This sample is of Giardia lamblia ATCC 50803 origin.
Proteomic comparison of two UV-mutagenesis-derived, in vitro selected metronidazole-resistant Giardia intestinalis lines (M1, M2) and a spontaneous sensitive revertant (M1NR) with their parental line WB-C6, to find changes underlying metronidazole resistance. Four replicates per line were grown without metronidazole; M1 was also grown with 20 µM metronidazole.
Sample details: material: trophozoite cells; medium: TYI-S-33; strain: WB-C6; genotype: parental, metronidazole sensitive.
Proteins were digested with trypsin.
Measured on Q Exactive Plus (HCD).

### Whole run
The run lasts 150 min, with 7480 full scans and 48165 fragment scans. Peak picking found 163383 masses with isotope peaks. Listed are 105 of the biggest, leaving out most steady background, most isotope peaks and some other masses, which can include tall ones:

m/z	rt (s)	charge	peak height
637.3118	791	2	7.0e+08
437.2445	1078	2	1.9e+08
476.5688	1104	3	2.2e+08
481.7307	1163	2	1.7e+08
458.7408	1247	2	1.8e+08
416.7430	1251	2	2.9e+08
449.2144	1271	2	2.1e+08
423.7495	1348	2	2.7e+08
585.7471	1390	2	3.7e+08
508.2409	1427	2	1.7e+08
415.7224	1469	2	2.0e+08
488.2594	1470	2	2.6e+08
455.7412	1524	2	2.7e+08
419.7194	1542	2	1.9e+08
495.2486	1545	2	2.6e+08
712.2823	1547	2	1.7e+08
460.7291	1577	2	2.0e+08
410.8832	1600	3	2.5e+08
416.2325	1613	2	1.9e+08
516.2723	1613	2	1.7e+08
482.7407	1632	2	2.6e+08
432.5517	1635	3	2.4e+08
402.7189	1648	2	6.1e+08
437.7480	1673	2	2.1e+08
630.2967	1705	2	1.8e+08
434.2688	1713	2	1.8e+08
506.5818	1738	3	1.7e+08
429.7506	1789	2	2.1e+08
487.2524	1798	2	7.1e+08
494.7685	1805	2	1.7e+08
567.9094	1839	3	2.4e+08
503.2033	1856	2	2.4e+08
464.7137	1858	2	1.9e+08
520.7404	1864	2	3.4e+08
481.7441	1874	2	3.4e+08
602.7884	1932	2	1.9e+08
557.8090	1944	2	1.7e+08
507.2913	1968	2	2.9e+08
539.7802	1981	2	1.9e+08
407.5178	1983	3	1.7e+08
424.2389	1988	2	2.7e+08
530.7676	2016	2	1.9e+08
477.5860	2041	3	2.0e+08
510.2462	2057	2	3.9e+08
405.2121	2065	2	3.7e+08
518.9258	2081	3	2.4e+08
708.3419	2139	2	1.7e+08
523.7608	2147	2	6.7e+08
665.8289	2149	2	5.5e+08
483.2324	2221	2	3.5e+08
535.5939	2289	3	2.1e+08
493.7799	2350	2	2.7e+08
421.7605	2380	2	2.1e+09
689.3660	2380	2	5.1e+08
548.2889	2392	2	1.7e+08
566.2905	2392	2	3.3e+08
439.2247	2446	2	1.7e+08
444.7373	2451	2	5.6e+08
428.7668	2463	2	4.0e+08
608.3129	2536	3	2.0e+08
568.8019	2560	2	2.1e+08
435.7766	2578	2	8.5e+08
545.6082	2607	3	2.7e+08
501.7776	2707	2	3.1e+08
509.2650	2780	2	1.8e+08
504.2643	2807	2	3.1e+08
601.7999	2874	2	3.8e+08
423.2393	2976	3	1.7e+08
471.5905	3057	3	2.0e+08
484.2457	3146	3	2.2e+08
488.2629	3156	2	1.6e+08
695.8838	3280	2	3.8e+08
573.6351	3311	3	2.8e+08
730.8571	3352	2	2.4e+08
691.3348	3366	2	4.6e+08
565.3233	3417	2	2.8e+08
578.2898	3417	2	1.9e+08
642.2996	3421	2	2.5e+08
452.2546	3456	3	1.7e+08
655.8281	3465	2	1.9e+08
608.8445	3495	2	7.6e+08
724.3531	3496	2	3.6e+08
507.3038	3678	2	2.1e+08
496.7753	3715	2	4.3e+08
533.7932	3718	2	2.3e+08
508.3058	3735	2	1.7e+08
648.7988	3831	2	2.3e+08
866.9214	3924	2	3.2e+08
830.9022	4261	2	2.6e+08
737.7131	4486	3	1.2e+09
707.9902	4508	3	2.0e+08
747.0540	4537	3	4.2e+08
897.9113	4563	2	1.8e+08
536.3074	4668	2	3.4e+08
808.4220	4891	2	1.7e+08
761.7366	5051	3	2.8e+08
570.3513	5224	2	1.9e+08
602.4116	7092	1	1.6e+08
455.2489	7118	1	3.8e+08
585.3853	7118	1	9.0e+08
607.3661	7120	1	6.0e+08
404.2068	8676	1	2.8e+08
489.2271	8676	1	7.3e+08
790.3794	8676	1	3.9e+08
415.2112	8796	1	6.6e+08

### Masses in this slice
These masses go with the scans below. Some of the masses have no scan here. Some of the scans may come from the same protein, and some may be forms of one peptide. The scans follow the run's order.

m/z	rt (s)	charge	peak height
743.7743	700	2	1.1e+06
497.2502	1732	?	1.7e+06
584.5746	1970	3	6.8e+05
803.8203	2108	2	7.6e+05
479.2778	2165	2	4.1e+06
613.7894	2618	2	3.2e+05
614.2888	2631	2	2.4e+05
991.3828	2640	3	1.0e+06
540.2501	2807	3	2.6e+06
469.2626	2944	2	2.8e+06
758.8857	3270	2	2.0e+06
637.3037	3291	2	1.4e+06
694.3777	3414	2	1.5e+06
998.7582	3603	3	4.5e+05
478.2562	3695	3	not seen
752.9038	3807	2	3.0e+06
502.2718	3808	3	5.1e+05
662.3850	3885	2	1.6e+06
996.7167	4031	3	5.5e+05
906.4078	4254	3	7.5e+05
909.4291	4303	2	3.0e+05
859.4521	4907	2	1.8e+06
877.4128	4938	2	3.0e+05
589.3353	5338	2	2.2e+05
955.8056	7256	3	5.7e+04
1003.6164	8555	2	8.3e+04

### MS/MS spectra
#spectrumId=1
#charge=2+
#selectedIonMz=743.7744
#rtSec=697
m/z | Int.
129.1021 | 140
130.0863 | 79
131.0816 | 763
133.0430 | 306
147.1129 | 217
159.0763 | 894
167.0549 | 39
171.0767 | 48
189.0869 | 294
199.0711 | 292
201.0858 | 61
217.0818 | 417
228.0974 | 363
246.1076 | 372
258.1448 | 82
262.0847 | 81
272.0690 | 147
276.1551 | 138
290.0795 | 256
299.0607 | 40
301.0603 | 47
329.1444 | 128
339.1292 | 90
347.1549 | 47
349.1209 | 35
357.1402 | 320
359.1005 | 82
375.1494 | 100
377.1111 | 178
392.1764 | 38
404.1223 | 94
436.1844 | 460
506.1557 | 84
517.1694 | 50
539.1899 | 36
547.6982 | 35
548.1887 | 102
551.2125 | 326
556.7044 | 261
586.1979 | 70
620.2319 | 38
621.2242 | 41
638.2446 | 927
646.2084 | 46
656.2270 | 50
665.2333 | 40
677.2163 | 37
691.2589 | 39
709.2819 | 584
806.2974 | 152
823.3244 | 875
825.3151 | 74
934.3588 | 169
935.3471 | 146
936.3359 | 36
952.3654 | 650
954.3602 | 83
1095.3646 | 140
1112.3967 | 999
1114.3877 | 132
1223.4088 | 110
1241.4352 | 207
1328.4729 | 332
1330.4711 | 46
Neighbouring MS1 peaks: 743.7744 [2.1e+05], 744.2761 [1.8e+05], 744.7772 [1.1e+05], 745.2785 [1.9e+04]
Fragment assignments:
  147.1129 y(1)
  276.1551 y(2)
  436.1844 y(3)
  551.2125 y(4)
  638.2446 y(5)
  709.2819 y(6)
  823.3244 y(7)
  952.3654 y(8)
  1112.3967 y(9)
  556.7044 y(9)++
  1241.4352 y(10)
  621.2242 y(10)++
  1328.4729 y(11)
  159.0763 b(2)
  246.1076 b(3)
  375.1494 b(4)
  936.3359 b(9)
  129.1021 y(1)-H2O
  130.0863 y(1)-NH3
  258.1448 y(2)-H2O
  620.2319 y(5)-H2O
  806.2974 y(7)-NH3
  934.3588 y(8)-H2O
  935.3471 y(8)-NH3
  1095.3646 y(9)-NH3
  547.6982 y(9)-H2O++
  548.1887 y(9)-NH3++
  656.2270 y(11)-NH3++
  228.0974 b(3)-H2O
  357.1402 b(4)-H2O
  517.1694 b(5)-H2O
  646.2084 b(6)-H2O
  131.0816 a(2)
  347.1549 a(4)
  189.0869 internal-SE-CO
  199.0711 internal-SE-H2O
  217.0818 internal-SE
  262.0847 internal-EC[+57.0215]-CO
  272.0690 internal-EC[+57.0215]-H2O
  290.0795 internal-EC[+57.0215]
  359.1005 internal-SEC[+57.0215]-H2O
  377.1111 internal-SEC[+57.0215]
  404.1223 internal-C[+57.0215]EN
  506.1557 internal-SEC[+57.0215]E
  133.0430 imm C(cam)
Candidate: SASEC[+57.0215]ENASDC[+57.0215]EK (confidence 99%)

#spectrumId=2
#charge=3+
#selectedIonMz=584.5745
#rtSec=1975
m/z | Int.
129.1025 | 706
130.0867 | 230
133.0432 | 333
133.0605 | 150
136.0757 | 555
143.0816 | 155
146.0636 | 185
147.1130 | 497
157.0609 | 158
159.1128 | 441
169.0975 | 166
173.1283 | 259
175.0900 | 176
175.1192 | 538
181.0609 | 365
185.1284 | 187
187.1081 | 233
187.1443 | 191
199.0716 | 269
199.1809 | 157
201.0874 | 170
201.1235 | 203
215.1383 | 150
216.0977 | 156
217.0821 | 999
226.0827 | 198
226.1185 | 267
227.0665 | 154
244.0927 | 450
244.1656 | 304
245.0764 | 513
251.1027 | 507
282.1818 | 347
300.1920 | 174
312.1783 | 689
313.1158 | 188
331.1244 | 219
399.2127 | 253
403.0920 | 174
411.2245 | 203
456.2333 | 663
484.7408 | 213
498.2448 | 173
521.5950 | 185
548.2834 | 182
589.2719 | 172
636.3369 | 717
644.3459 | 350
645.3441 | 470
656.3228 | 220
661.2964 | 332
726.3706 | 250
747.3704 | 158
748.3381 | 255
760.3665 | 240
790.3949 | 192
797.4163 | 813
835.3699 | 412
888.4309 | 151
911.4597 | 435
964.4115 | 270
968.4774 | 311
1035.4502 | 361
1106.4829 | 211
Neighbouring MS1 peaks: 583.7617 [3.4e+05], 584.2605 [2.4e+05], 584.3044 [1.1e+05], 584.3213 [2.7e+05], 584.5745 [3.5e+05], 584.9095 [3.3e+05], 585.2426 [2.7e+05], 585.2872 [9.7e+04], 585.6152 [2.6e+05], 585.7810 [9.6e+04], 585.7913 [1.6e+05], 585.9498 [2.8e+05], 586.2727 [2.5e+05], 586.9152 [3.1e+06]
Fragment assignments:
  175.1192 y(1)
  312.1783 y(2)
  498.2448 y(4)
  748.3381 y(6)
  835.3699 y(7)
  964.4115 y(8)
  1035.4502 y(9)
  1106.4829 y(10)
  589.2719 y(11)++
  245.0764 b(2)
  227.0665 b(2)-H2O
  217.0821 a(2)
  313.1158 internal-SDQ-H2O
  331.1244 internal-SDQ
  136.0757 imm Y
Candidate: DESDQAAAESSYADHR (confidence 99%)

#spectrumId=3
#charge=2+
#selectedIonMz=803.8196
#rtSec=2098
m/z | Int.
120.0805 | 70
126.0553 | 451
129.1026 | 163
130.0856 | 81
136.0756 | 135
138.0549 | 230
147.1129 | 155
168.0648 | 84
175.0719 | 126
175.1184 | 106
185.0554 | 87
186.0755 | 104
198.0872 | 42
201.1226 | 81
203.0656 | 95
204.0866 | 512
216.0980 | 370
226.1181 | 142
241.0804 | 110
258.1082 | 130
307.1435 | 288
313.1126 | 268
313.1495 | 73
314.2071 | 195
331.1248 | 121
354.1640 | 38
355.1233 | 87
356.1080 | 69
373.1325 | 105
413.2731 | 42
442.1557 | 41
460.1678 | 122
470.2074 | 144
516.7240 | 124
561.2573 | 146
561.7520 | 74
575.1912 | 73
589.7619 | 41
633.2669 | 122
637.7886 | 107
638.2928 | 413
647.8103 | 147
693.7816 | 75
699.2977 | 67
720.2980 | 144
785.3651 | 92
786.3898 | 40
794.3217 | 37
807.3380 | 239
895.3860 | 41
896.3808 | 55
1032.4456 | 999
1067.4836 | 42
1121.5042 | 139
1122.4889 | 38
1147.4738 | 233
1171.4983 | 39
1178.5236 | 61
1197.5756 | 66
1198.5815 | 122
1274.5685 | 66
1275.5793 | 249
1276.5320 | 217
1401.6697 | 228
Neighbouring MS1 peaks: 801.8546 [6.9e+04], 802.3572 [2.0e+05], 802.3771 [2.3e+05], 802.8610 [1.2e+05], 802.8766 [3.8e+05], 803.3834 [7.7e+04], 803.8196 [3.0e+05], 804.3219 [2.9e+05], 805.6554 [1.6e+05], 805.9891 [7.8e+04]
Fragment assignments:
  147.1129 y(1)
  307.1435 y(2)
  470.2074 y(3)
  633.2669 y(4)
  720.2980 y(5)
  807.3380 y(6)
  1032.4456 y(8)
  516.7240 y(8)++
  1147.4738 y(9)
  1276.5320 y(10)
  203.0656 b(2)
  331.1248 b(3)
  460.1678 b(4)
  575.1912 b(5)
  129.1026 y(1)-H2O
  130.0856 y(1)-NH3
  693.7816 y(11)-H2O++
  185.0554 b(2)-H2O
  313.1126 b(3)-H2O
  442.1557 b(4)-H2O
  175.0719 a(2)
  198.0872 internal-SQ-H2O
  216.0980 internal-SQ
  226.1181 internal-PQ
  258.1082 internal-QE
  313.1495 internal-PQS
  355.1233 internal-QED-H2O
  373.1325 internal-QED
  136.0756 imm Y
Candidate: DSQEDPQSSYYC[+57.0215]K (confidence 99%)

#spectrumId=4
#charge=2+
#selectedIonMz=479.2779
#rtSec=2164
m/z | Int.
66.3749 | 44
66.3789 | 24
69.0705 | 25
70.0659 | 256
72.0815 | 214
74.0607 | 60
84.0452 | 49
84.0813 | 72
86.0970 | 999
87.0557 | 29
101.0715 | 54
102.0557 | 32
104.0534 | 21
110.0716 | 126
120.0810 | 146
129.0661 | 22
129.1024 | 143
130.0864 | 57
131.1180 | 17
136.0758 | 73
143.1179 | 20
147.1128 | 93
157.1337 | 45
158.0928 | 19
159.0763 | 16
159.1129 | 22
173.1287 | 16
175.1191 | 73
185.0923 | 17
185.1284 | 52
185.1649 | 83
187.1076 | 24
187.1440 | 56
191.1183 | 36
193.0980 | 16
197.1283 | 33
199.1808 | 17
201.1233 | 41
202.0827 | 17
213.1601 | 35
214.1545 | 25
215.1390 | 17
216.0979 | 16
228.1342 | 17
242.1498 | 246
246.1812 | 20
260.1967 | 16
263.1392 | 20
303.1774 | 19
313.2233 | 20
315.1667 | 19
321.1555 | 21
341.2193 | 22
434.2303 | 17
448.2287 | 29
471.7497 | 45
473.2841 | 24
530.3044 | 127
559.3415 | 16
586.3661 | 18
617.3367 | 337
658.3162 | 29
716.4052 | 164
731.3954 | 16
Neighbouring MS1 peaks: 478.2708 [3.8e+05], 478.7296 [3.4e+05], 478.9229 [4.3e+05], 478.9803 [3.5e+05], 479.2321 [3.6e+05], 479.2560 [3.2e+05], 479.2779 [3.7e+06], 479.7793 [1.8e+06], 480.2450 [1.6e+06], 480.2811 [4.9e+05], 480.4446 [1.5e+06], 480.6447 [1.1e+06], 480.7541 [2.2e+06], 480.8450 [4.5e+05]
Fragment assignments:
  175.1191 y(1)
  303.1774 y(3)
  473.2841 y(5)
  530.3044 y(6)
  617.3367 y(7)
  716.4052 y(8)
  129.0661 b(2)
  242.1498 b(3)
  341.2193 b(4)
  158.0928 y(1)-NH3
  101.0715 a(2)
  214.1545 a(3)
  313.2233 a(4)
  157.1337 internal-AI-CO
  159.1129 internal-VS-CO
  185.1284 internal-AI
  185.1649 internal-IV-CO
  187.1076 internal-VS
  202.0827 internal-SGG
  213.1601 internal-IV
  228.1342 internal-GGL
  315.1667 internal-SGGL
  72.0815 imm V
  86.0970 imm L/I
Candidate: GAIVSGGLAGR (confidence 99%)

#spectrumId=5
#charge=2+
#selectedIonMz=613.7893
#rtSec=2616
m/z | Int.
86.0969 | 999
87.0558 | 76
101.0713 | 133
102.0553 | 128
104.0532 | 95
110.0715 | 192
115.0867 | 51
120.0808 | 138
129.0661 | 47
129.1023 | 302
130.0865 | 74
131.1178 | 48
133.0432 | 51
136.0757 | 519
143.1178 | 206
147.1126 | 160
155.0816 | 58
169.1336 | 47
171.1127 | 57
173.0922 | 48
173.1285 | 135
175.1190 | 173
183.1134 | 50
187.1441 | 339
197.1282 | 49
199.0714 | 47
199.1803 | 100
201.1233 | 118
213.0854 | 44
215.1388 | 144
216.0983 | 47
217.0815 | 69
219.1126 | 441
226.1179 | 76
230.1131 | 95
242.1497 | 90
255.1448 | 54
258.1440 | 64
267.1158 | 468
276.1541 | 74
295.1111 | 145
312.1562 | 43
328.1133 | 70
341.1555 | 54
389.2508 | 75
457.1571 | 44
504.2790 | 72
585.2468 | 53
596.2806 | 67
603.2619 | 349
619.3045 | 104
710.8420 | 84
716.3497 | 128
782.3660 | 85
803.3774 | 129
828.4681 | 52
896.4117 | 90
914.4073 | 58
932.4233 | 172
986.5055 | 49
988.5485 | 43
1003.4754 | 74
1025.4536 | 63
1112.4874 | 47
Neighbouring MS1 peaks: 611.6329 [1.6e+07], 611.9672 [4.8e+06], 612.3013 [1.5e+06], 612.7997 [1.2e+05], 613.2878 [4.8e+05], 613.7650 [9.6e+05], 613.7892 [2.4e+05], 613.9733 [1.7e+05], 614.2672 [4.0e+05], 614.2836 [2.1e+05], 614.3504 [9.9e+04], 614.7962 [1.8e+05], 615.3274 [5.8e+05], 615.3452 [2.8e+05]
Fragment assignments:
  175.1190 y(1)
  389.2508 y(3)
  504.2790 y(4)
  619.3045 y(5)
  782.3660 y(6)
  896.4117 y(7)
  1025.4536 y(8)
  1112.4874 y(9)
  201.1233 b(2)
  183.1134 b(2)-H2O
  312.1562 b(3)-H2O
  173.1285 a(2)
  86.0969 imm L/I
  87.0558 imm N
  102.0553 imm E
  136.0757 imm Y
Candidate: LSENYDDTLR isolated at M+1 (confidence 99%)

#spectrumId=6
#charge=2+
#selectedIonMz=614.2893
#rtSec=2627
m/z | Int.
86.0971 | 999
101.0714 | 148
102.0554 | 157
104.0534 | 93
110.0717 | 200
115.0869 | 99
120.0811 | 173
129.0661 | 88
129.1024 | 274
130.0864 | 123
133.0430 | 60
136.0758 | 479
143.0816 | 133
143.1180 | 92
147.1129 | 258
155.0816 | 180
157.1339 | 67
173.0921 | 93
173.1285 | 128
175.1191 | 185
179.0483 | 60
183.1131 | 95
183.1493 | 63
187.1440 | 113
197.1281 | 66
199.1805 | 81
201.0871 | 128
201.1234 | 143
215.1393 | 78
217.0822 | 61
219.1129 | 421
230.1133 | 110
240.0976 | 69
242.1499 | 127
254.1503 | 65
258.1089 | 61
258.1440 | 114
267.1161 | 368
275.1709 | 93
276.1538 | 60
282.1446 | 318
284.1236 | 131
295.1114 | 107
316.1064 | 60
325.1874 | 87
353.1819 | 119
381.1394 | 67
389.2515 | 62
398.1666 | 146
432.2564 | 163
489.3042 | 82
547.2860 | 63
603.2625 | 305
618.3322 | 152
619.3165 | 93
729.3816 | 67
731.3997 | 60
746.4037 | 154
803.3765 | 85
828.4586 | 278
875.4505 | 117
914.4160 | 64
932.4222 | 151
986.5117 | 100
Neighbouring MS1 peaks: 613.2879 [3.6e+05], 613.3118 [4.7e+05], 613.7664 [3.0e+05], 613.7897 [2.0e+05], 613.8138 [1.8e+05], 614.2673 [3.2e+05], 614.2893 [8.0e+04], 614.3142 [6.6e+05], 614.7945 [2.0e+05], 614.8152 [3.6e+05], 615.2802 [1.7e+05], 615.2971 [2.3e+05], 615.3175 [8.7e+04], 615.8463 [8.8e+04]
Fragment assignments: nothing assigned
Candidate: no reliable match

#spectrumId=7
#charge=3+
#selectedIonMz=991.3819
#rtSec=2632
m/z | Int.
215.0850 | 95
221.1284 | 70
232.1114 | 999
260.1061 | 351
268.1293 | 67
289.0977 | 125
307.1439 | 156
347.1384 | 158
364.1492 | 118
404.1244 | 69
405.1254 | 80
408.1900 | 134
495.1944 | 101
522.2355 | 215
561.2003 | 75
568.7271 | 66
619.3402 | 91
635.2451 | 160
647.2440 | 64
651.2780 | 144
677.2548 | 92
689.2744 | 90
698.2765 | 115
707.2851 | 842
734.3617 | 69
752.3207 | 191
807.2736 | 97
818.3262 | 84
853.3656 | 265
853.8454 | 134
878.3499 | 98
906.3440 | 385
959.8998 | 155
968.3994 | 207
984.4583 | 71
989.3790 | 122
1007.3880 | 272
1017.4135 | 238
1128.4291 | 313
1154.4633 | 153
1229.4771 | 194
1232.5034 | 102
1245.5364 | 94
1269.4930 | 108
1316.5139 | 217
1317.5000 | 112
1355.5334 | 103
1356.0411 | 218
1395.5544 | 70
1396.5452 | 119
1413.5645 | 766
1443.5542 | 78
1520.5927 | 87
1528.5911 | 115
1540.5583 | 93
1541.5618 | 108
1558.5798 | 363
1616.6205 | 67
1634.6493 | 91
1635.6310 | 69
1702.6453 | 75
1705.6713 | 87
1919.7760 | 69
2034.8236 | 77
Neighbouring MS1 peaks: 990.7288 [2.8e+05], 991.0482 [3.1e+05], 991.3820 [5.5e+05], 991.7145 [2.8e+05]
Fragment assignments:
  307.1439 y(2)
  408.1900 y(3)
  522.2355 y(4)
  651.2780 y(5)
  752.3207 y(6)
  853.3656 y(7)
  968.3994 y(8)
  1128.4291 y(9)
  1229.4771 y(10)
  1316.5139 y(11)
  1413.5645 y(12)
  707.2851 y(12)++
  1528.5911 y(13)
  1702.6453 y(15)
  289.0977 b(3)
  404.1244 b(4)
  647.2440 b(6)
  807.2736 b(7)
  906.3440 b(8)
  1007.3880 b(9)
  1154.4633 b(10)
  1269.4930 b(11)
  635.2451 b(11)++
  1443.5542 b(13)
  1558.5798 b(14)
  1395.5544 y(12)-H2O
  1396.5452 y(12)-NH3
  698.2765 y(12)-H2O++
  989.3790 b(9)-H2O
  495.1944 b(9)-H2O++
  568.7271 b(10)-H2O++
  1540.5583 b(14)-H2O
  1541.5618 b(14)-NH3
  878.3499 a(8)
  232.1114 internal-C[+57.0215]V-CO
  260.1061 internal-C[+57.0215]V
  364.1492 internal-TFD
  405.1254 internal-DSSD
  561.2003 internal-PSTC[+57.0215]D
Candidate: C[+57.0215]GADKDC[+57.0215]VTFDSSDPSTC[+57.0215]DTTENTC[+57.0215]K isolated at M+1 (confidence 99%)

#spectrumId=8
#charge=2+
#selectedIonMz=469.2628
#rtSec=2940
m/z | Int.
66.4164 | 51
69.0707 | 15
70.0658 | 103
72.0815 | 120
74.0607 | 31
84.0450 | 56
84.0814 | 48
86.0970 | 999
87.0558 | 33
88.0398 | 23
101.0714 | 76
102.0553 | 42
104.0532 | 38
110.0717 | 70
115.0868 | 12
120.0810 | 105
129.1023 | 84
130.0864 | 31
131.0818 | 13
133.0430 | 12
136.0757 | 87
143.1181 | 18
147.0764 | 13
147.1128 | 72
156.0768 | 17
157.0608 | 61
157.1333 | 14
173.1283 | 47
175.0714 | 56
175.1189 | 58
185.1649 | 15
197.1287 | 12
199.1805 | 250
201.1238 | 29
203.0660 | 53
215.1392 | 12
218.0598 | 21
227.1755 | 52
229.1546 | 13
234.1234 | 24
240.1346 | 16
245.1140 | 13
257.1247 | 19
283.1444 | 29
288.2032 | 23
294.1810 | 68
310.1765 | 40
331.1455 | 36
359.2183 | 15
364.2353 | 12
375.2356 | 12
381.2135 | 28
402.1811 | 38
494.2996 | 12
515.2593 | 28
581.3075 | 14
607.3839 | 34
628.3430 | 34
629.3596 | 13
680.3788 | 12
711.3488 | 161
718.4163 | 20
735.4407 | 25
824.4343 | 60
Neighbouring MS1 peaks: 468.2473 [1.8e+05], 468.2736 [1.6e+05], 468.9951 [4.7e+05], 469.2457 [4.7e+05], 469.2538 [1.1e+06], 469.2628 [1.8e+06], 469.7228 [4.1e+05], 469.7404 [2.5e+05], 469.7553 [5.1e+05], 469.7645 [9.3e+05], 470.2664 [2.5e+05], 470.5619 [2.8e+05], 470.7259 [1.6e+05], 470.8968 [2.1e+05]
Fragment assignments:
  147.1128 y(1)
  310.1765 y(2)
  381.2135 y(3)
  494.2996 y(4)
  711.3488 y(6)
  824.4343 y(7)
  227.1755 b(2)
  628.3430 b(6)
  129.1023 y(1)-H2O
  130.0864 y(1)-NH3
  199.1805 a(2)
  218.0598 internal-GC[+57.0215]
  331.1455 internal-LGC[+57.0215]
  402.1811 internal-GC[+57.0215]IA
  84.0814 imm K-NH3
  86.0970 imm L/I
  133.0430 imm C(cam)
  136.0757 imm Y
Candidate: ILGC[+57.0215]IAYK (confidence 99%)

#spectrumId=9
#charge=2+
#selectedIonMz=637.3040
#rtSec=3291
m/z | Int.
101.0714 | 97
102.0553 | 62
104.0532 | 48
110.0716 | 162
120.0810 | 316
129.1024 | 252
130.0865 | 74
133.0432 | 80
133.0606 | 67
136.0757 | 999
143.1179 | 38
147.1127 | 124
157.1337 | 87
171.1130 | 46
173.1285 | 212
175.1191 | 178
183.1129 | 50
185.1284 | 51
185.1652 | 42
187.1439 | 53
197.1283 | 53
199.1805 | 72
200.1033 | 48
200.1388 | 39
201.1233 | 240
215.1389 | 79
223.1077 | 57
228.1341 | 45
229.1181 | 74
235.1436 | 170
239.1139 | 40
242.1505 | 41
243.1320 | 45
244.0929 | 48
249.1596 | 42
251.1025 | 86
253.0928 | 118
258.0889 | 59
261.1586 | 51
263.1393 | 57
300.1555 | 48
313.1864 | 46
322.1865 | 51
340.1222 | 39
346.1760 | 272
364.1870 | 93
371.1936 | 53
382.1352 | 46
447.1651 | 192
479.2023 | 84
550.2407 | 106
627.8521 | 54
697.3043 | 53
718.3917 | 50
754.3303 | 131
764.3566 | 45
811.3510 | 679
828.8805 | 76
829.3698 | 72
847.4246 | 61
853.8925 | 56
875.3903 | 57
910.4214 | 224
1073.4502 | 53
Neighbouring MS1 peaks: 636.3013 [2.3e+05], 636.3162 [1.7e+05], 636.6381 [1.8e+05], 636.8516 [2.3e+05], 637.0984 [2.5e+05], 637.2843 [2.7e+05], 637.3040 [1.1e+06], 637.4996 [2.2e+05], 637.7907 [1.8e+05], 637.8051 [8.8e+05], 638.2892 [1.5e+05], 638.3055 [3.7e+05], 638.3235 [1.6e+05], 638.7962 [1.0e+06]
Fragment assignments:
  175.1191 y(1)
  479.2023 y(4)
  550.2407 y(5)
  697.3043 y(6)
  754.3303 y(7)
  811.3510 y(8)
  910.4214 y(9)
  201.1233 b(2)
  364.1870 b(3)
  183.1129 b(2)-H2O
  346.1760 b(3)-H2O
  173.1285 a(2)
  223.1077 internal-SY-CO
  235.1436 internal-YV-CO
  251.1025 internal-SY
  263.1393 internal-YV
  120.0810 imm F
  133.0432 imm C(cam)
  136.0757 imm Y
Candidate: LSYVGGFAGSC[+57.0215]R (confidence 99%)

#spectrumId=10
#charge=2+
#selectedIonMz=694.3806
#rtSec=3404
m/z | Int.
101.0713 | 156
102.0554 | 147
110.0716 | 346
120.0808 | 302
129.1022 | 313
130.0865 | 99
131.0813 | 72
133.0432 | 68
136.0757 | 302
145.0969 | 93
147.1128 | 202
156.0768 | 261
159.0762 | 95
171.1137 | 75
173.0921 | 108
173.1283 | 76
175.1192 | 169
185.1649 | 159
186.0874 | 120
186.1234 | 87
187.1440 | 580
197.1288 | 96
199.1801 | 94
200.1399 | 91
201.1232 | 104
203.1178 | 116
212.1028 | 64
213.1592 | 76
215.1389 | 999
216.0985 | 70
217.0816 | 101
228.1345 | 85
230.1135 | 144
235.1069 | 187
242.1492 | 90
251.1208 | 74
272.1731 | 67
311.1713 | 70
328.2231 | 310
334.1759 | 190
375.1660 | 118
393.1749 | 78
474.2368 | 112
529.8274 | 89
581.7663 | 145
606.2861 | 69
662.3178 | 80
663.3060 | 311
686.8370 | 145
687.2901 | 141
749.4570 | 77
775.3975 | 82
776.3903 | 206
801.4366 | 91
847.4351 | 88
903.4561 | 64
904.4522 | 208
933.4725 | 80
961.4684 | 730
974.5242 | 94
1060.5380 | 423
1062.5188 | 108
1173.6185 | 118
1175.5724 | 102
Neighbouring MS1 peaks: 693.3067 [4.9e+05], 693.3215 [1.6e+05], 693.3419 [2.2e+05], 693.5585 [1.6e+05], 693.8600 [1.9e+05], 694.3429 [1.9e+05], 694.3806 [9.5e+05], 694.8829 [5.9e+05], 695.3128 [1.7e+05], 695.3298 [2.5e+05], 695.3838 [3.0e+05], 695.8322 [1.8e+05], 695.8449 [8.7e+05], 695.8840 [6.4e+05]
Fragment assignments:
  175.1192 y(1)
  606.2861 y(6)
  663.3060 y(7)
  776.3903 y(8)
  847.4351 y(9)
  904.4522 y(10)
  961.4684 y(11)
  1060.5380 y(12)
  1173.6185 y(13)
  215.1389 b(2)
  328.2231 b(3)
  197.1288 b(2)-H2O
  187.1440 a(2)
  131.0813 internal-SA-CO
  159.0762 internal-SA
  171.1137 internal-IG
  185.1649 internal-IV-CO
  186.0874 internal-GGA
  213.1592 internal-IV
  216.0985 internal-GSA
  242.1492 internal-GAI
  102.0554 imm E
Candidate: TLIVGGAIGSAEGSR (confidence 99%)

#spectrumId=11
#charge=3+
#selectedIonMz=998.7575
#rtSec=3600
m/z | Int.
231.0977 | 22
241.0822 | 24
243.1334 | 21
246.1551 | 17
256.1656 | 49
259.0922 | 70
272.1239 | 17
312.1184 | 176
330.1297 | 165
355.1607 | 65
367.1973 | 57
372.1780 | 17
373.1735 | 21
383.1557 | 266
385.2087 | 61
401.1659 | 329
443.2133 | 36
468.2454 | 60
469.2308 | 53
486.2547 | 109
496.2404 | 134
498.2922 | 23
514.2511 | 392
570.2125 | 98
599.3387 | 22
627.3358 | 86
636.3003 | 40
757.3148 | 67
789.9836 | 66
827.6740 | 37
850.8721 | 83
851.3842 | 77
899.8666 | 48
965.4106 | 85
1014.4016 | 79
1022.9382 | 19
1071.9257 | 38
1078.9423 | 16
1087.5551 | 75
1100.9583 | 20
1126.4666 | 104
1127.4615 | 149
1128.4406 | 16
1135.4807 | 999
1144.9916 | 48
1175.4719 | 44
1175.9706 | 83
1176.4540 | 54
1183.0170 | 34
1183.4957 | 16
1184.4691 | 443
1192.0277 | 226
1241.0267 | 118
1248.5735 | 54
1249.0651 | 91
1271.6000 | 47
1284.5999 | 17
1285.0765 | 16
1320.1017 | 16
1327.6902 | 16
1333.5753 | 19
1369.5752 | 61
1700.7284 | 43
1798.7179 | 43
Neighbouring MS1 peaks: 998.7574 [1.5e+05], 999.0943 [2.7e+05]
Fragment assignments:
  246.1551 y(2)
  1087.5551 y(9)
  1369.5752 y(11)
  1798.7179 y(15)
  899.8666 y(15)++
  1014.4016 y(17)++
  1184.4691 y(20)++
  259.0922 b(2)
  330.1297 b(3)
  401.1659 b(4)
  514.2511 b(5)
  627.3358 b(6)
  1271.6000 y(11)-H3PO4
  636.3003 y(11)-H3PO4++
  850.8721 y(15)-H3PO4++
  965.4106 y(17)-H3PO4++
  1135.4807 y(20)-H3PO4++
  1175.4719 y(20)-H2O++
  1192.0277 y(21)-H3PO4++
  1248.5735 y(22)-H3PO4++
  241.0822 b(2)-H2O
  312.1184 b(3)-H2O
  383.1557 b(4)-H2O
  496.2404 b(5)-H2O
  231.0977 a(2)
  373.1735 a(4)
  486.2547 a(5)
  599.3387 a(6)
  243.1334 internal-EI
  256.1656 internal-AAI
  272.1239 internal-EAA
  385.2087 internal-EAAI
  570.2125 internal-PQDND
  1175.9706 y(20)-H2O++ isotope
  1249.0651 y(22)-H3PO4++ isotope
Candidate: EEAAIIPQDNDGQEDS[+79.9663]DEAERNEIAR (confidence 85%)

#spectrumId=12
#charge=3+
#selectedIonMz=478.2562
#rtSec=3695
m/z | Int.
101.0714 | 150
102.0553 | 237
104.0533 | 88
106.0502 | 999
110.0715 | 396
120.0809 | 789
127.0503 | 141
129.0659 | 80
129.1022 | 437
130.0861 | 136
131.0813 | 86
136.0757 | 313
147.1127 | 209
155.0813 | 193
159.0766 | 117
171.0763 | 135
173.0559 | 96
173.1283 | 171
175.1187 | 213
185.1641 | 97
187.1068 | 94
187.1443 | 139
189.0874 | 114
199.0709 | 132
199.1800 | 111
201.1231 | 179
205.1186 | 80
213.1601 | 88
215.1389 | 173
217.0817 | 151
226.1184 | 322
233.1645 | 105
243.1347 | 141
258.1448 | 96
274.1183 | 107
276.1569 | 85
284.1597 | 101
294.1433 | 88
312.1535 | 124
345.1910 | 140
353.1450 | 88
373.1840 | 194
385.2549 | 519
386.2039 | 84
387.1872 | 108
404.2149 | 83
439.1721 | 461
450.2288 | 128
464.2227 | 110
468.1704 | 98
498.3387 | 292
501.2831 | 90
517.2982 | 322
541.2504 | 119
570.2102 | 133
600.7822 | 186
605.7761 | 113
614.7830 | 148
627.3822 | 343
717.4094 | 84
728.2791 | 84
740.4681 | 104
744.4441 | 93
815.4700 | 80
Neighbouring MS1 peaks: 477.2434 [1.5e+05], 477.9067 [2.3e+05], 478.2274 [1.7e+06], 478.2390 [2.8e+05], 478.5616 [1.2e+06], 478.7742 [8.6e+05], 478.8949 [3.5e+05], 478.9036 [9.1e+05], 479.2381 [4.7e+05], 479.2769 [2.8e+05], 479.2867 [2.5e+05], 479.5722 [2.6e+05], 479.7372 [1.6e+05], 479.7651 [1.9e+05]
Fragment assignments:
  147.1127 y(1)
  159.0766 b(2)
  129.1022 y(1)-H2O
  130.0861 y(1)-NH3
  450.2288 y(4)-H2O
  386.2039 y(7)-H2O++
  131.0813 a(2)
  102.0553 imm E
  110.0715 imm H
  136.0757 imm Y
Candidate: ASELIEHAIASYK isolated at M+1 (confidence 15%); else KTHVTQHVPEEK (confidence 15%)

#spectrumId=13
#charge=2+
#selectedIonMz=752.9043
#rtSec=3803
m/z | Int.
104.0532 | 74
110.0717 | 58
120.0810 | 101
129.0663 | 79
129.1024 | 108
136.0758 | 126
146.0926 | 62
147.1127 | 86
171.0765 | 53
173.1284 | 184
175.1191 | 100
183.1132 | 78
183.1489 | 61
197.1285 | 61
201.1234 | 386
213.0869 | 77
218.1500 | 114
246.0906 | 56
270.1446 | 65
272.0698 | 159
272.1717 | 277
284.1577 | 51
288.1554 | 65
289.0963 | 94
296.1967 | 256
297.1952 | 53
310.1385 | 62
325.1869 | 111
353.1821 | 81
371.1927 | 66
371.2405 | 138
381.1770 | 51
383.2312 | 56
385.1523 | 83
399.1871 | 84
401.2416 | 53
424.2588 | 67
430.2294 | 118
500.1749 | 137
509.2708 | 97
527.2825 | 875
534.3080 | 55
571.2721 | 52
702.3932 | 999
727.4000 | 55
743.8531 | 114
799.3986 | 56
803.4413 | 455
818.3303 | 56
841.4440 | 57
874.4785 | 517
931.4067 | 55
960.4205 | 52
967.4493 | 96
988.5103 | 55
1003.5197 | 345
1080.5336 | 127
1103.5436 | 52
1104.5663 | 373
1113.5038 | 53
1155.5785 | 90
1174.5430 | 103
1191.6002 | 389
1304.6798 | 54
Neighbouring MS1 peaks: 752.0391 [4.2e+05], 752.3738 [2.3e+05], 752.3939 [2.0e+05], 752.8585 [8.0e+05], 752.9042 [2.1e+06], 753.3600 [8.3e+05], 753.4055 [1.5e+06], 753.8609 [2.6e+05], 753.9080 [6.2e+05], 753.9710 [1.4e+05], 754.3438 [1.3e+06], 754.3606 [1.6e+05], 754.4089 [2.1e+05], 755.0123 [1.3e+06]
Fragment assignments:
  175.1191 y(1)
  272.1717 y(2)
  371.2405 y(3)
  534.3080 y(4)
  702.3932 y(6)
  803.4413 y(7)
  874.4785 y(8)
  1003.5197 y(9)
  1104.5663 y(10)
  1191.6002 y(11)
  1304.6798 y(12)
  201.1234 b(2)
  401.2416 b(4)
  183.1132 b(2)-H2O
  296.1967 b(3)-H2O
  383.2312 b(4)-H2O
  173.1284 a(2)
  197.1285 internal-VP
  270.1446 internal-ATP
  288.1554 internal-SLS
  399.1871 internal-EATP
  136.0758 imm Y
Candidate: ISLSTEATPAYVPR (confidence 99%)

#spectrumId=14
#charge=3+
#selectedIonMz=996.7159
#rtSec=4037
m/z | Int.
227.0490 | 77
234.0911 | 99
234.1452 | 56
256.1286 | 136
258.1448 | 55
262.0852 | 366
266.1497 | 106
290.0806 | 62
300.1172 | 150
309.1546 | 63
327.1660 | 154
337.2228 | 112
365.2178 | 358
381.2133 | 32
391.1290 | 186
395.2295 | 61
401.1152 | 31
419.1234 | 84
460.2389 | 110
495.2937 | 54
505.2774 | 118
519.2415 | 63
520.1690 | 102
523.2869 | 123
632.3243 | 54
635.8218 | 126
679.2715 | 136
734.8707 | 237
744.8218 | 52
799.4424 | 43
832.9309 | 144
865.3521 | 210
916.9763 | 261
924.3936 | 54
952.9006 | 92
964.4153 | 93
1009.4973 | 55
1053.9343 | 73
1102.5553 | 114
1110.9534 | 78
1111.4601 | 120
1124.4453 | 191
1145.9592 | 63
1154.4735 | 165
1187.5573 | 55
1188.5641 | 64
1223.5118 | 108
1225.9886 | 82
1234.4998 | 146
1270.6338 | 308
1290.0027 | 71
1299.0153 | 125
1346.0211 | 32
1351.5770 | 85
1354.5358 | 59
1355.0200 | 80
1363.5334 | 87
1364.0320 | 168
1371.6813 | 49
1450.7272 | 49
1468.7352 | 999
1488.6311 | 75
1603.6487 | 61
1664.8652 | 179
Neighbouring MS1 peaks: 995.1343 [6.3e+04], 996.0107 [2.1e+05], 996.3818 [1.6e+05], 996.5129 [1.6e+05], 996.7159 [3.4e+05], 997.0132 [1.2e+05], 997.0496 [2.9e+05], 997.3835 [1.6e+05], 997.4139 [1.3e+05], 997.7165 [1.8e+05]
Fragment assignments:
  519.2415 y(4)
  679.2715 y(5)
  865.3521 y(6)
  964.4153 y(7)
  1124.4453 y(8)
  1223.5118 y(9)
  1351.5770 y(10)
  1488.6311 y(11)
  744.8218 y(11)++
  1603.6487 y(12)
  924.3936 y(14)++
  952.9006 y(15)++
  1053.9343 y(17)++
  1110.9534 y(18)++
  1154.4735 y(19)++
  1234.4998 y(20)++
  1299.0153 y(21)++
  1363.5334 y(22)++
  262.0852 b(2)
  391.1290 b(3)
  520.1690 b(4)
  258.1448 y(2)-H2O
  1145.9592 y(19)-NH3++
  1225.9886 y(20)-NH3++
  1290.0027 y(21)-H2O++
  1354.5358 y(22)-H2O++
  1355.0200 y(22)-NH3++
  234.0911 a(2)
  401.1152 internal-C[+57.0215]EE-H2O
  419.1234 internal-C[+57.0215]EE
  1111.4601 y(18)++ isotope
  1364.0320 y(22)++ isotope
Candidate: TC[+57.0215]EEC[+57.0215]SNDSGPFDHQVC[+57.0215]VWC[+57.0215]NEEK isolated at M+1 (confidence 99%)

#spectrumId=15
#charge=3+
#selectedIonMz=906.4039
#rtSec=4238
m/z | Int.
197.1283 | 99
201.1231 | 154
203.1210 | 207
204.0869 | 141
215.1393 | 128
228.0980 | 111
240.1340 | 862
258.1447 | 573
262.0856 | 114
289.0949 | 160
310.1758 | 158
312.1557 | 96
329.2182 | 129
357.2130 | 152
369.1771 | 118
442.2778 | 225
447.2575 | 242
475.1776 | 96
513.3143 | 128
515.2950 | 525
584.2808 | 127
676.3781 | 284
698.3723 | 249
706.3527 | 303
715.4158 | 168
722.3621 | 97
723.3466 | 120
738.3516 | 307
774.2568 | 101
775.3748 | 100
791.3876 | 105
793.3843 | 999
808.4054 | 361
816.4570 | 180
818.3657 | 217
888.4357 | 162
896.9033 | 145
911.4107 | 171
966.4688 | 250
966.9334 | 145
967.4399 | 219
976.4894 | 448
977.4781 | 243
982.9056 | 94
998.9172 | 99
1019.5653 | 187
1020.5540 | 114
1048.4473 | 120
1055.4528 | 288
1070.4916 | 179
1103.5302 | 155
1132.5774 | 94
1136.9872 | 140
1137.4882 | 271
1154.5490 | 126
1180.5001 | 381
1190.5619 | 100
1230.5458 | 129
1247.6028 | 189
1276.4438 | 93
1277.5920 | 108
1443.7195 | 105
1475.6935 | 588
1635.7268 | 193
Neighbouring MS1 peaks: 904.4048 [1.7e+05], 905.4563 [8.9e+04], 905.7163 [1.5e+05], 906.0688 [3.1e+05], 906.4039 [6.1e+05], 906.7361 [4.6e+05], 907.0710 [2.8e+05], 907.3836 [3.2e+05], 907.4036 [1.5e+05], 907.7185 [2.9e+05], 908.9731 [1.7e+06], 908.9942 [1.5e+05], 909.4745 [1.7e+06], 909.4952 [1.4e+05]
Fragment assignments:
  310.1758 y(2)
  808.4054 y(6)
  966.4688 y(8)
  1103.5302 y(9)
  1190.5619 y(10)
  1277.5920 y(11)
  1475.6935 y(13)
  738.3516 y(13)++
  1635.7268 y(14)
  818.3657 y(14)++
  911.4107 y(15)++
  1055.4528 y(17)++
  1136.9872 y(18)++
  1180.5001 y(19)++
  258.1447 b(3)
  357.2130 b(4)
  240.1340 b(3)-H2O
  329.2182 a(4)
  475.1776 internal-C[+57.0215]QW
  1137.4882 y(18)++ isotope
Candidate: GSLVSYC[+57.0215]QWC[+57.0215]PTSSHGTPQC[+57.0215]LYK isolated at M+1 (confidence 99%)

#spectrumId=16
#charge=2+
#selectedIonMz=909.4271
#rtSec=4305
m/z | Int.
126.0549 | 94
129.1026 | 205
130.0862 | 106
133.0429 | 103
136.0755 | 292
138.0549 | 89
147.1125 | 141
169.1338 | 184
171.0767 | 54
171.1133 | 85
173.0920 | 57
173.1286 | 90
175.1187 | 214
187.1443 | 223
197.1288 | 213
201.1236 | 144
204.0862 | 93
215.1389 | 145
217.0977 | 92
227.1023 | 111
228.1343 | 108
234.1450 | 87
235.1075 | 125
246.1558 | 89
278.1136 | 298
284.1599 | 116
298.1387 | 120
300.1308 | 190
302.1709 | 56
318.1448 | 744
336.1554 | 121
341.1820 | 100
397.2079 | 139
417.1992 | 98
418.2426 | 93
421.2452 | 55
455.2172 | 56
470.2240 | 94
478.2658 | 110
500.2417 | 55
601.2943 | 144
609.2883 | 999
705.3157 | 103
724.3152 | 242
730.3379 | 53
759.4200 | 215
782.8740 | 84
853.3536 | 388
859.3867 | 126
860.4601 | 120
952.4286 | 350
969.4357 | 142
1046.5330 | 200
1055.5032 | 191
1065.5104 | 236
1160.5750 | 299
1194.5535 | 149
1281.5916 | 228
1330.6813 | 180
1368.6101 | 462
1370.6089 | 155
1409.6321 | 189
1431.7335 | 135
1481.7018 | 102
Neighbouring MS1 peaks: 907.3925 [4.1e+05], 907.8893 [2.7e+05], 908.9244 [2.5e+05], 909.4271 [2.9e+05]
Fragment assignments:
  147.1125 y(1)
  234.1450 y(2)
  397.2079 y(3)
  609.2883 y(5)
  724.3152 y(6)
  853.3536 y(7)
  952.4286 y(8)
  1065.5104 y(9)
  1194.5535 y(10)
  1281.5916 y(11)
  1368.6101 y(12)
  1481.7018 y(13)
  235.1075 b(2)
  336.1554 b(3)
  129.1026 y(1)-H2O
  130.0862 y(1)-NH3
  782.8740 y(14)-H2O++
  217.0977 b(2)-H2O
  318.1448 b(3)-H2O
  173.1286 internal-IS-CO
  187.1443 internal-TI-CO
  197.1288 internal-TI-H2O
  201.1236 internal-IS
  215.1389 internal-TI
  284.1599 internal-STI-H2O
  302.1709 internal-STI
  417.1992 internal-ISSE
  136.0755 imm Y
Candidate: FSTISSELVEDPDYSK isolated at M+1 (confidence 99%)

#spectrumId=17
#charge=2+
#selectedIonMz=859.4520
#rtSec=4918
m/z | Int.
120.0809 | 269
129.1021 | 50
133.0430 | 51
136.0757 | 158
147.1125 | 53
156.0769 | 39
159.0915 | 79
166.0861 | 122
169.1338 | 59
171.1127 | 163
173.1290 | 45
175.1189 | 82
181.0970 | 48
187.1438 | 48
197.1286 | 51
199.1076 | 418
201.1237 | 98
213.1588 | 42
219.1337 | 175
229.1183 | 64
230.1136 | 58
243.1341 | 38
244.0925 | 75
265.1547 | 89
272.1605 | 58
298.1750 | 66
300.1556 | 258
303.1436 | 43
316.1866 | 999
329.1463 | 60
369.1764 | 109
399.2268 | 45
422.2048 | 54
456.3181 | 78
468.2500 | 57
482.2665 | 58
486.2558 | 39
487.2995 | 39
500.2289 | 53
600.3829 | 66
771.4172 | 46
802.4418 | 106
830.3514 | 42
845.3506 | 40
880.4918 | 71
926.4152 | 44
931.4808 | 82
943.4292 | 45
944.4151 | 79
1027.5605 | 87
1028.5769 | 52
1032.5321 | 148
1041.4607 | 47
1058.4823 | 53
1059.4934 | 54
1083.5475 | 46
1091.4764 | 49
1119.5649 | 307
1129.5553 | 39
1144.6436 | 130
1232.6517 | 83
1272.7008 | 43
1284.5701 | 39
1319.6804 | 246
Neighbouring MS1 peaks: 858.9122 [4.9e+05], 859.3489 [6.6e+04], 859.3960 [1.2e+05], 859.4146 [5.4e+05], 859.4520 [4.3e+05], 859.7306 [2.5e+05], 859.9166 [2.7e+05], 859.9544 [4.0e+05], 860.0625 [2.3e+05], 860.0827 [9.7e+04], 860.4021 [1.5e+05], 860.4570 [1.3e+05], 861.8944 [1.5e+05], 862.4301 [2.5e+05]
Fragment assignments:
  175.1189 y(1)
  487.2995 y(4)
  600.3829 y(5)
  802.4418 y(7)
  931.4808 y(8)
  1032.5321 y(9)
  1119.5649 y(10)
  1232.6517 y(11)
  1319.6804 y(12)
  300.1556 b(3)
  399.2268 b(4)
  486.2558 b(5)
  468.2500 b(5)-H2O
  272.1605 a(3)
Candidate: ADIVSLSTESDLAQIR (confidence 99%)

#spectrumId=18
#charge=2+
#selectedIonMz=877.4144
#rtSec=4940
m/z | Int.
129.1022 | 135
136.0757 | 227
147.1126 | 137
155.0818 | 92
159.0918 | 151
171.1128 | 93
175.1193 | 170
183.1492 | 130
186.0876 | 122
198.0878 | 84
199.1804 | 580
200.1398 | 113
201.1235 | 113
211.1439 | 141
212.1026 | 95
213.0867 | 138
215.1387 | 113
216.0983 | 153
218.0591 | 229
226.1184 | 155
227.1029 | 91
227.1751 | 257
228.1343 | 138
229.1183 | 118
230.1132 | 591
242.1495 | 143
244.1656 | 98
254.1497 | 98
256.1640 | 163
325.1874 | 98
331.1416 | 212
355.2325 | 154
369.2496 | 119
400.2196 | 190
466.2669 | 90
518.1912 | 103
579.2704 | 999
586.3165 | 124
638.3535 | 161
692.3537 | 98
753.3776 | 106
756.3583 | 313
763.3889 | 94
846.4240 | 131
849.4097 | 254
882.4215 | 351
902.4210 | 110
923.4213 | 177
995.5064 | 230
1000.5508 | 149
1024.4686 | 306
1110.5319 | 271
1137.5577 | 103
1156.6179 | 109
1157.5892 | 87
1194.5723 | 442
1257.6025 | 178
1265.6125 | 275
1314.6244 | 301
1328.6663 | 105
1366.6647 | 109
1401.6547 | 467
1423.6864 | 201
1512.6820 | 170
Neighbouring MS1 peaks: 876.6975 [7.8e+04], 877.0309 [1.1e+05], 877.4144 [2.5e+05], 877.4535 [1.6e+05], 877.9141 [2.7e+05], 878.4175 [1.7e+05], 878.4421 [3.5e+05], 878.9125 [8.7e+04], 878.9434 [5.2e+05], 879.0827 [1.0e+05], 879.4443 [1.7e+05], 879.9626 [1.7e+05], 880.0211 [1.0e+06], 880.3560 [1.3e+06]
Fragment assignments:
  175.1193 y(1)
  579.2704 y(4)
  692.3537 y(5)
  763.3889 y(6)
  923.4213 y(7)
  1024.4686 y(8)
  1137.5577 y(9)
  1194.5723 y(10)
  1265.6125 y(11)
  1366.6647 y(12)
  1423.6864 y(13)
  218.0591 b(2)
  331.1416 b(3)
  1401.6547 b(14)-H2O
  212.1026 internal-GTA-H2O
  228.1343 internal-GLG
  230.1132 internal-GTA
  242.1495 internal-AGL
Candidate: C[+57.0215]GLGTAGLTC[+57.0215]AIPFC[+57.0215]R (confidence 99%)

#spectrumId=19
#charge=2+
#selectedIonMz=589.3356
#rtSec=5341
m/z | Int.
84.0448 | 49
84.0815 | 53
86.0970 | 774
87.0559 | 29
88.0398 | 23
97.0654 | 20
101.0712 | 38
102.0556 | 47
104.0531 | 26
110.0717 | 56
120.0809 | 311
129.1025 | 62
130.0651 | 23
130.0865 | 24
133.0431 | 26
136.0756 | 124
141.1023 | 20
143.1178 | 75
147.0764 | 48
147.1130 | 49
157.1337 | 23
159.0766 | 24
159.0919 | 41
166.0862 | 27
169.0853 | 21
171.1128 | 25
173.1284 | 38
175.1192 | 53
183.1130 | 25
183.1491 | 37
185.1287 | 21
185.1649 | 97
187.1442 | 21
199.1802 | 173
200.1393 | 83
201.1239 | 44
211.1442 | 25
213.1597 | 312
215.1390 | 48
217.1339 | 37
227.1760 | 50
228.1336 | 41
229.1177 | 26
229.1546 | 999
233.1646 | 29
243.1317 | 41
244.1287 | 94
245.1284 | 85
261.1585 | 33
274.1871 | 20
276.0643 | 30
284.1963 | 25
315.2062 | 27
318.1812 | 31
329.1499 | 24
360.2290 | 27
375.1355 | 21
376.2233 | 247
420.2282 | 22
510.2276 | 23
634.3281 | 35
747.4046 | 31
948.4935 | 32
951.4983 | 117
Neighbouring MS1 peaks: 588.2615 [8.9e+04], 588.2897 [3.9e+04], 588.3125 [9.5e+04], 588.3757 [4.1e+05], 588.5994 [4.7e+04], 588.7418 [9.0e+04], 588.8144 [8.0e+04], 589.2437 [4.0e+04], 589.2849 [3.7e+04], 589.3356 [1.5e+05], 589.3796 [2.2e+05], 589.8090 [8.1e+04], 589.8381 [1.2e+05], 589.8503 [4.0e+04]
Fragment assignments:
  147.1130 y(1)
  420.2282 y(3)
  634.3281 y(5)
  747.4046 y(6)
  951.4983 y(8)
  227.1760 b(2)
  284.1963 b(3)
  129.1025 y(1)-H2O
  130.0865 y(1)-NH3
  199.1802 a(2)
  318.1812 internal-IGF
  360.2290 internal-FLV
  375.1355 internal-VDC[+57.0215]
  84.0815 imm K-NH3
  86.0970 imm L/I
  88.0398 imm D
  120.0809 imm F
  133.0431 imm C(cam)
Candidate: IIGFLVDC[+57.0215]LK (confidence 99%)

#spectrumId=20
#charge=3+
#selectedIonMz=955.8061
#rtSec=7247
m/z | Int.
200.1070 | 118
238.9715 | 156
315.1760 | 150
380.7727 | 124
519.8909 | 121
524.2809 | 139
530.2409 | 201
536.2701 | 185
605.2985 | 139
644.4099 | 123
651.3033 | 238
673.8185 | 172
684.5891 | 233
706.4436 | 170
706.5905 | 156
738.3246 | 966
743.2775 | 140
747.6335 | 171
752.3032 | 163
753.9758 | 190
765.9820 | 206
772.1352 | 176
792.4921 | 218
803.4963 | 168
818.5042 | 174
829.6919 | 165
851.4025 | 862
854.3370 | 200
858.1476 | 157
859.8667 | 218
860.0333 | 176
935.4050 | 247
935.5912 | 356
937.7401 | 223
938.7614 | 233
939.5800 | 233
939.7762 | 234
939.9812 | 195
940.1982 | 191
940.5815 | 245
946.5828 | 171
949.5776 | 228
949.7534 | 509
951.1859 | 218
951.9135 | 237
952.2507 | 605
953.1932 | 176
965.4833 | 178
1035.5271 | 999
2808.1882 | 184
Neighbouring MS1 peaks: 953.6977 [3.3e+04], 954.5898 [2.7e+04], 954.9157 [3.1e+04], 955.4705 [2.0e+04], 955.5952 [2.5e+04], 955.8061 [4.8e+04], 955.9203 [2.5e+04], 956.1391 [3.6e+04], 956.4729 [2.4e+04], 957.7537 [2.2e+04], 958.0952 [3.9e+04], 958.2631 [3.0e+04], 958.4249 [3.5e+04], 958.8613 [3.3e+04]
Fragment assignments:
  536.2701 y(6)
  651.3033 y(7)
  738.3246 y(8)
  851.4025 y(9)
  1035.5271 y(11)
  965.4833 b(10)
  605.2985 b(6)-H2O
Candidate: SFGFLAGDAVDPYLYNVALLSDSSGSAK isolated at M+1 (confidence 60%)

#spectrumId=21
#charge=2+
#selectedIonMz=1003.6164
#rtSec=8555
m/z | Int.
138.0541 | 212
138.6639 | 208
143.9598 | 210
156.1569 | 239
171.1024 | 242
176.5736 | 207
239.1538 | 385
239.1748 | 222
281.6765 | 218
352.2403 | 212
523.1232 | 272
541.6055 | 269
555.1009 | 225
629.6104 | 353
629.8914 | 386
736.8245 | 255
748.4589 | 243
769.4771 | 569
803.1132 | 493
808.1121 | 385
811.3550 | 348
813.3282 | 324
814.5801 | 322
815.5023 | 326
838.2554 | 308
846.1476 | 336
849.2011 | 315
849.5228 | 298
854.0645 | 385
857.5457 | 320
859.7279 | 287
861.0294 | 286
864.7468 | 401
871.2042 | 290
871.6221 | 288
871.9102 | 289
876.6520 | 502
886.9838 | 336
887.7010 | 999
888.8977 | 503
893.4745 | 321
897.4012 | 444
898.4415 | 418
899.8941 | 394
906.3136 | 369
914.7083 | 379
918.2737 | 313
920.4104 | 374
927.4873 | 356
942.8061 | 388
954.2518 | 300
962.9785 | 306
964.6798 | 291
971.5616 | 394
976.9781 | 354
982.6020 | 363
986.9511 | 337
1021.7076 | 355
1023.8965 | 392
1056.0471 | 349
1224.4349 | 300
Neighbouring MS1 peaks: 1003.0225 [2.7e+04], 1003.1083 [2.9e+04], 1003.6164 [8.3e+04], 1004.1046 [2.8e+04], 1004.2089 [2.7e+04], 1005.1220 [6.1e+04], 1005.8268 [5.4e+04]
Fragment assignments: nothing assigned
Candidate: no peptide assigned

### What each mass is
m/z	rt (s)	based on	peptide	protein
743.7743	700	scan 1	SASEC[+57.0215]ENASDC[+57.0215]EK	High cysteine membrane protein (A8B3H0)
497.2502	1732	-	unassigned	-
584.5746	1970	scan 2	DESDQAAAESSYADHR	Uncharacterized protein (A8BQ53)
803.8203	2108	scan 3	DSQEDPQSSYYC[+57.0215]K	High cysteine membrane protein (A8B3H0)
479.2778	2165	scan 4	GAIVSGGLAGR	Uncharacterized protein (A8BRP6)
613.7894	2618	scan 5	LSENYDDTLR isolated at M+1	Uncharacterized protein (A8BQ53)
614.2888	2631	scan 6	unassigned	-
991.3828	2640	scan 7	C[+57.0215]GADKDC[+57.0215]VTFDSSDPSTC[+57.0215]DTTENTC[+57.0215]K isolated at M+1	Uncharacterized protein (A8BRP6)
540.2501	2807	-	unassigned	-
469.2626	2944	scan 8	ILGC[+57.0215]IAYK	Uncharacterized protein (A8BRP6)
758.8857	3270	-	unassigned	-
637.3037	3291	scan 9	LSYVGGFAGSC[+57.0215]R	Uncharacterized protein (A8BRP6)
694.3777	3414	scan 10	TLIVGGAIGSAEGSR	Uncharacterized protein (A8BRP6)
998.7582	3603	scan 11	EEAAIIPQDNDGQEDS[+79.9663]DEAERNEIAR	High cysteine membrane protein (A8B3H0)
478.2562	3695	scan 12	ASELIEHAIASYK isolated at M+1 (only a guess)	Uncharacterized protein (A8BQ53), if the peptide is right
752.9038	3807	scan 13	ISLSTEATPAYVPR	Uncharacterized protein (A8BRP6)
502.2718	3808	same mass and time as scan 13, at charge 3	ISLSTEATPAYVPR	Uncharacterized protein (A8BRP6)
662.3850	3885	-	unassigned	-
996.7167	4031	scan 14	TC[+57.0215]EEC[+57.0215]SNDSGPFDHQVC[+57.0215]VWC[+57.0215]NEEK isolated at M+1	High cysteine membrane protein (A8B3H0)
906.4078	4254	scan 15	GSLVSYC[+57.0215]QWC[+57.0215]PTSSHGTPQC[+57.0215]LYK isolated at M+1	High cysteine membrane protein (A8B3H0)
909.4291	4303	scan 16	FSTISSELVEDPDYSK isolated at M+1	Uncharacterized protein (A8BQ53)
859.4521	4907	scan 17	ADIVSLSTESDLAQIR	Uncharacterized protein (A8BRP6)
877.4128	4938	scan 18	C[+57.0215]GLGTAGLTC[+57.0215]AIPFC[+57.0215]R	Uncharacterized protein (A8BRP6)
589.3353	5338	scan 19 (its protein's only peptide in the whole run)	IIGFLVDC[+57.0215]LK	Tubulin specific chaperone D (A8BDA2) (rests on one peptide)
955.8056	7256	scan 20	SFGFLAGDAVDPYLYNVALLSDSSGSAK isolated at M+1 (uncertain)	Uncharacterized protein (A8BRP6), if the peptide is right
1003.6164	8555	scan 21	unassigned	-

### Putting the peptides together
- Scans 1, 3, 11, 14 and 15: 5 peptides of High cysteine membrane protein (GL50803_00113723, A8B3H0). These scans cover residues 13-25, 91-113, 161-173, 185-208 and 354-379 of its 387 residues.
- Scans 2, 5 and 16: 3 peptides of Uncharacterized protein (GL50803_0040228, A8BQ53). These scans cover residues 263-278, 866-881 and 1286-1295 of its 2041 residues. Scan 12 may belong here too.
- Scans 4, 7, 8, 9, 10, 13, 17 and 18: 8 peptides of Uncharacterized protein (GL50803_007188, A8BRP6). These scans cover residues 21-36, 228-242, 446-456, 646-657, 739-752, 775-782 and 943-984 of its 1103 residues. Scan 20 may belong here too.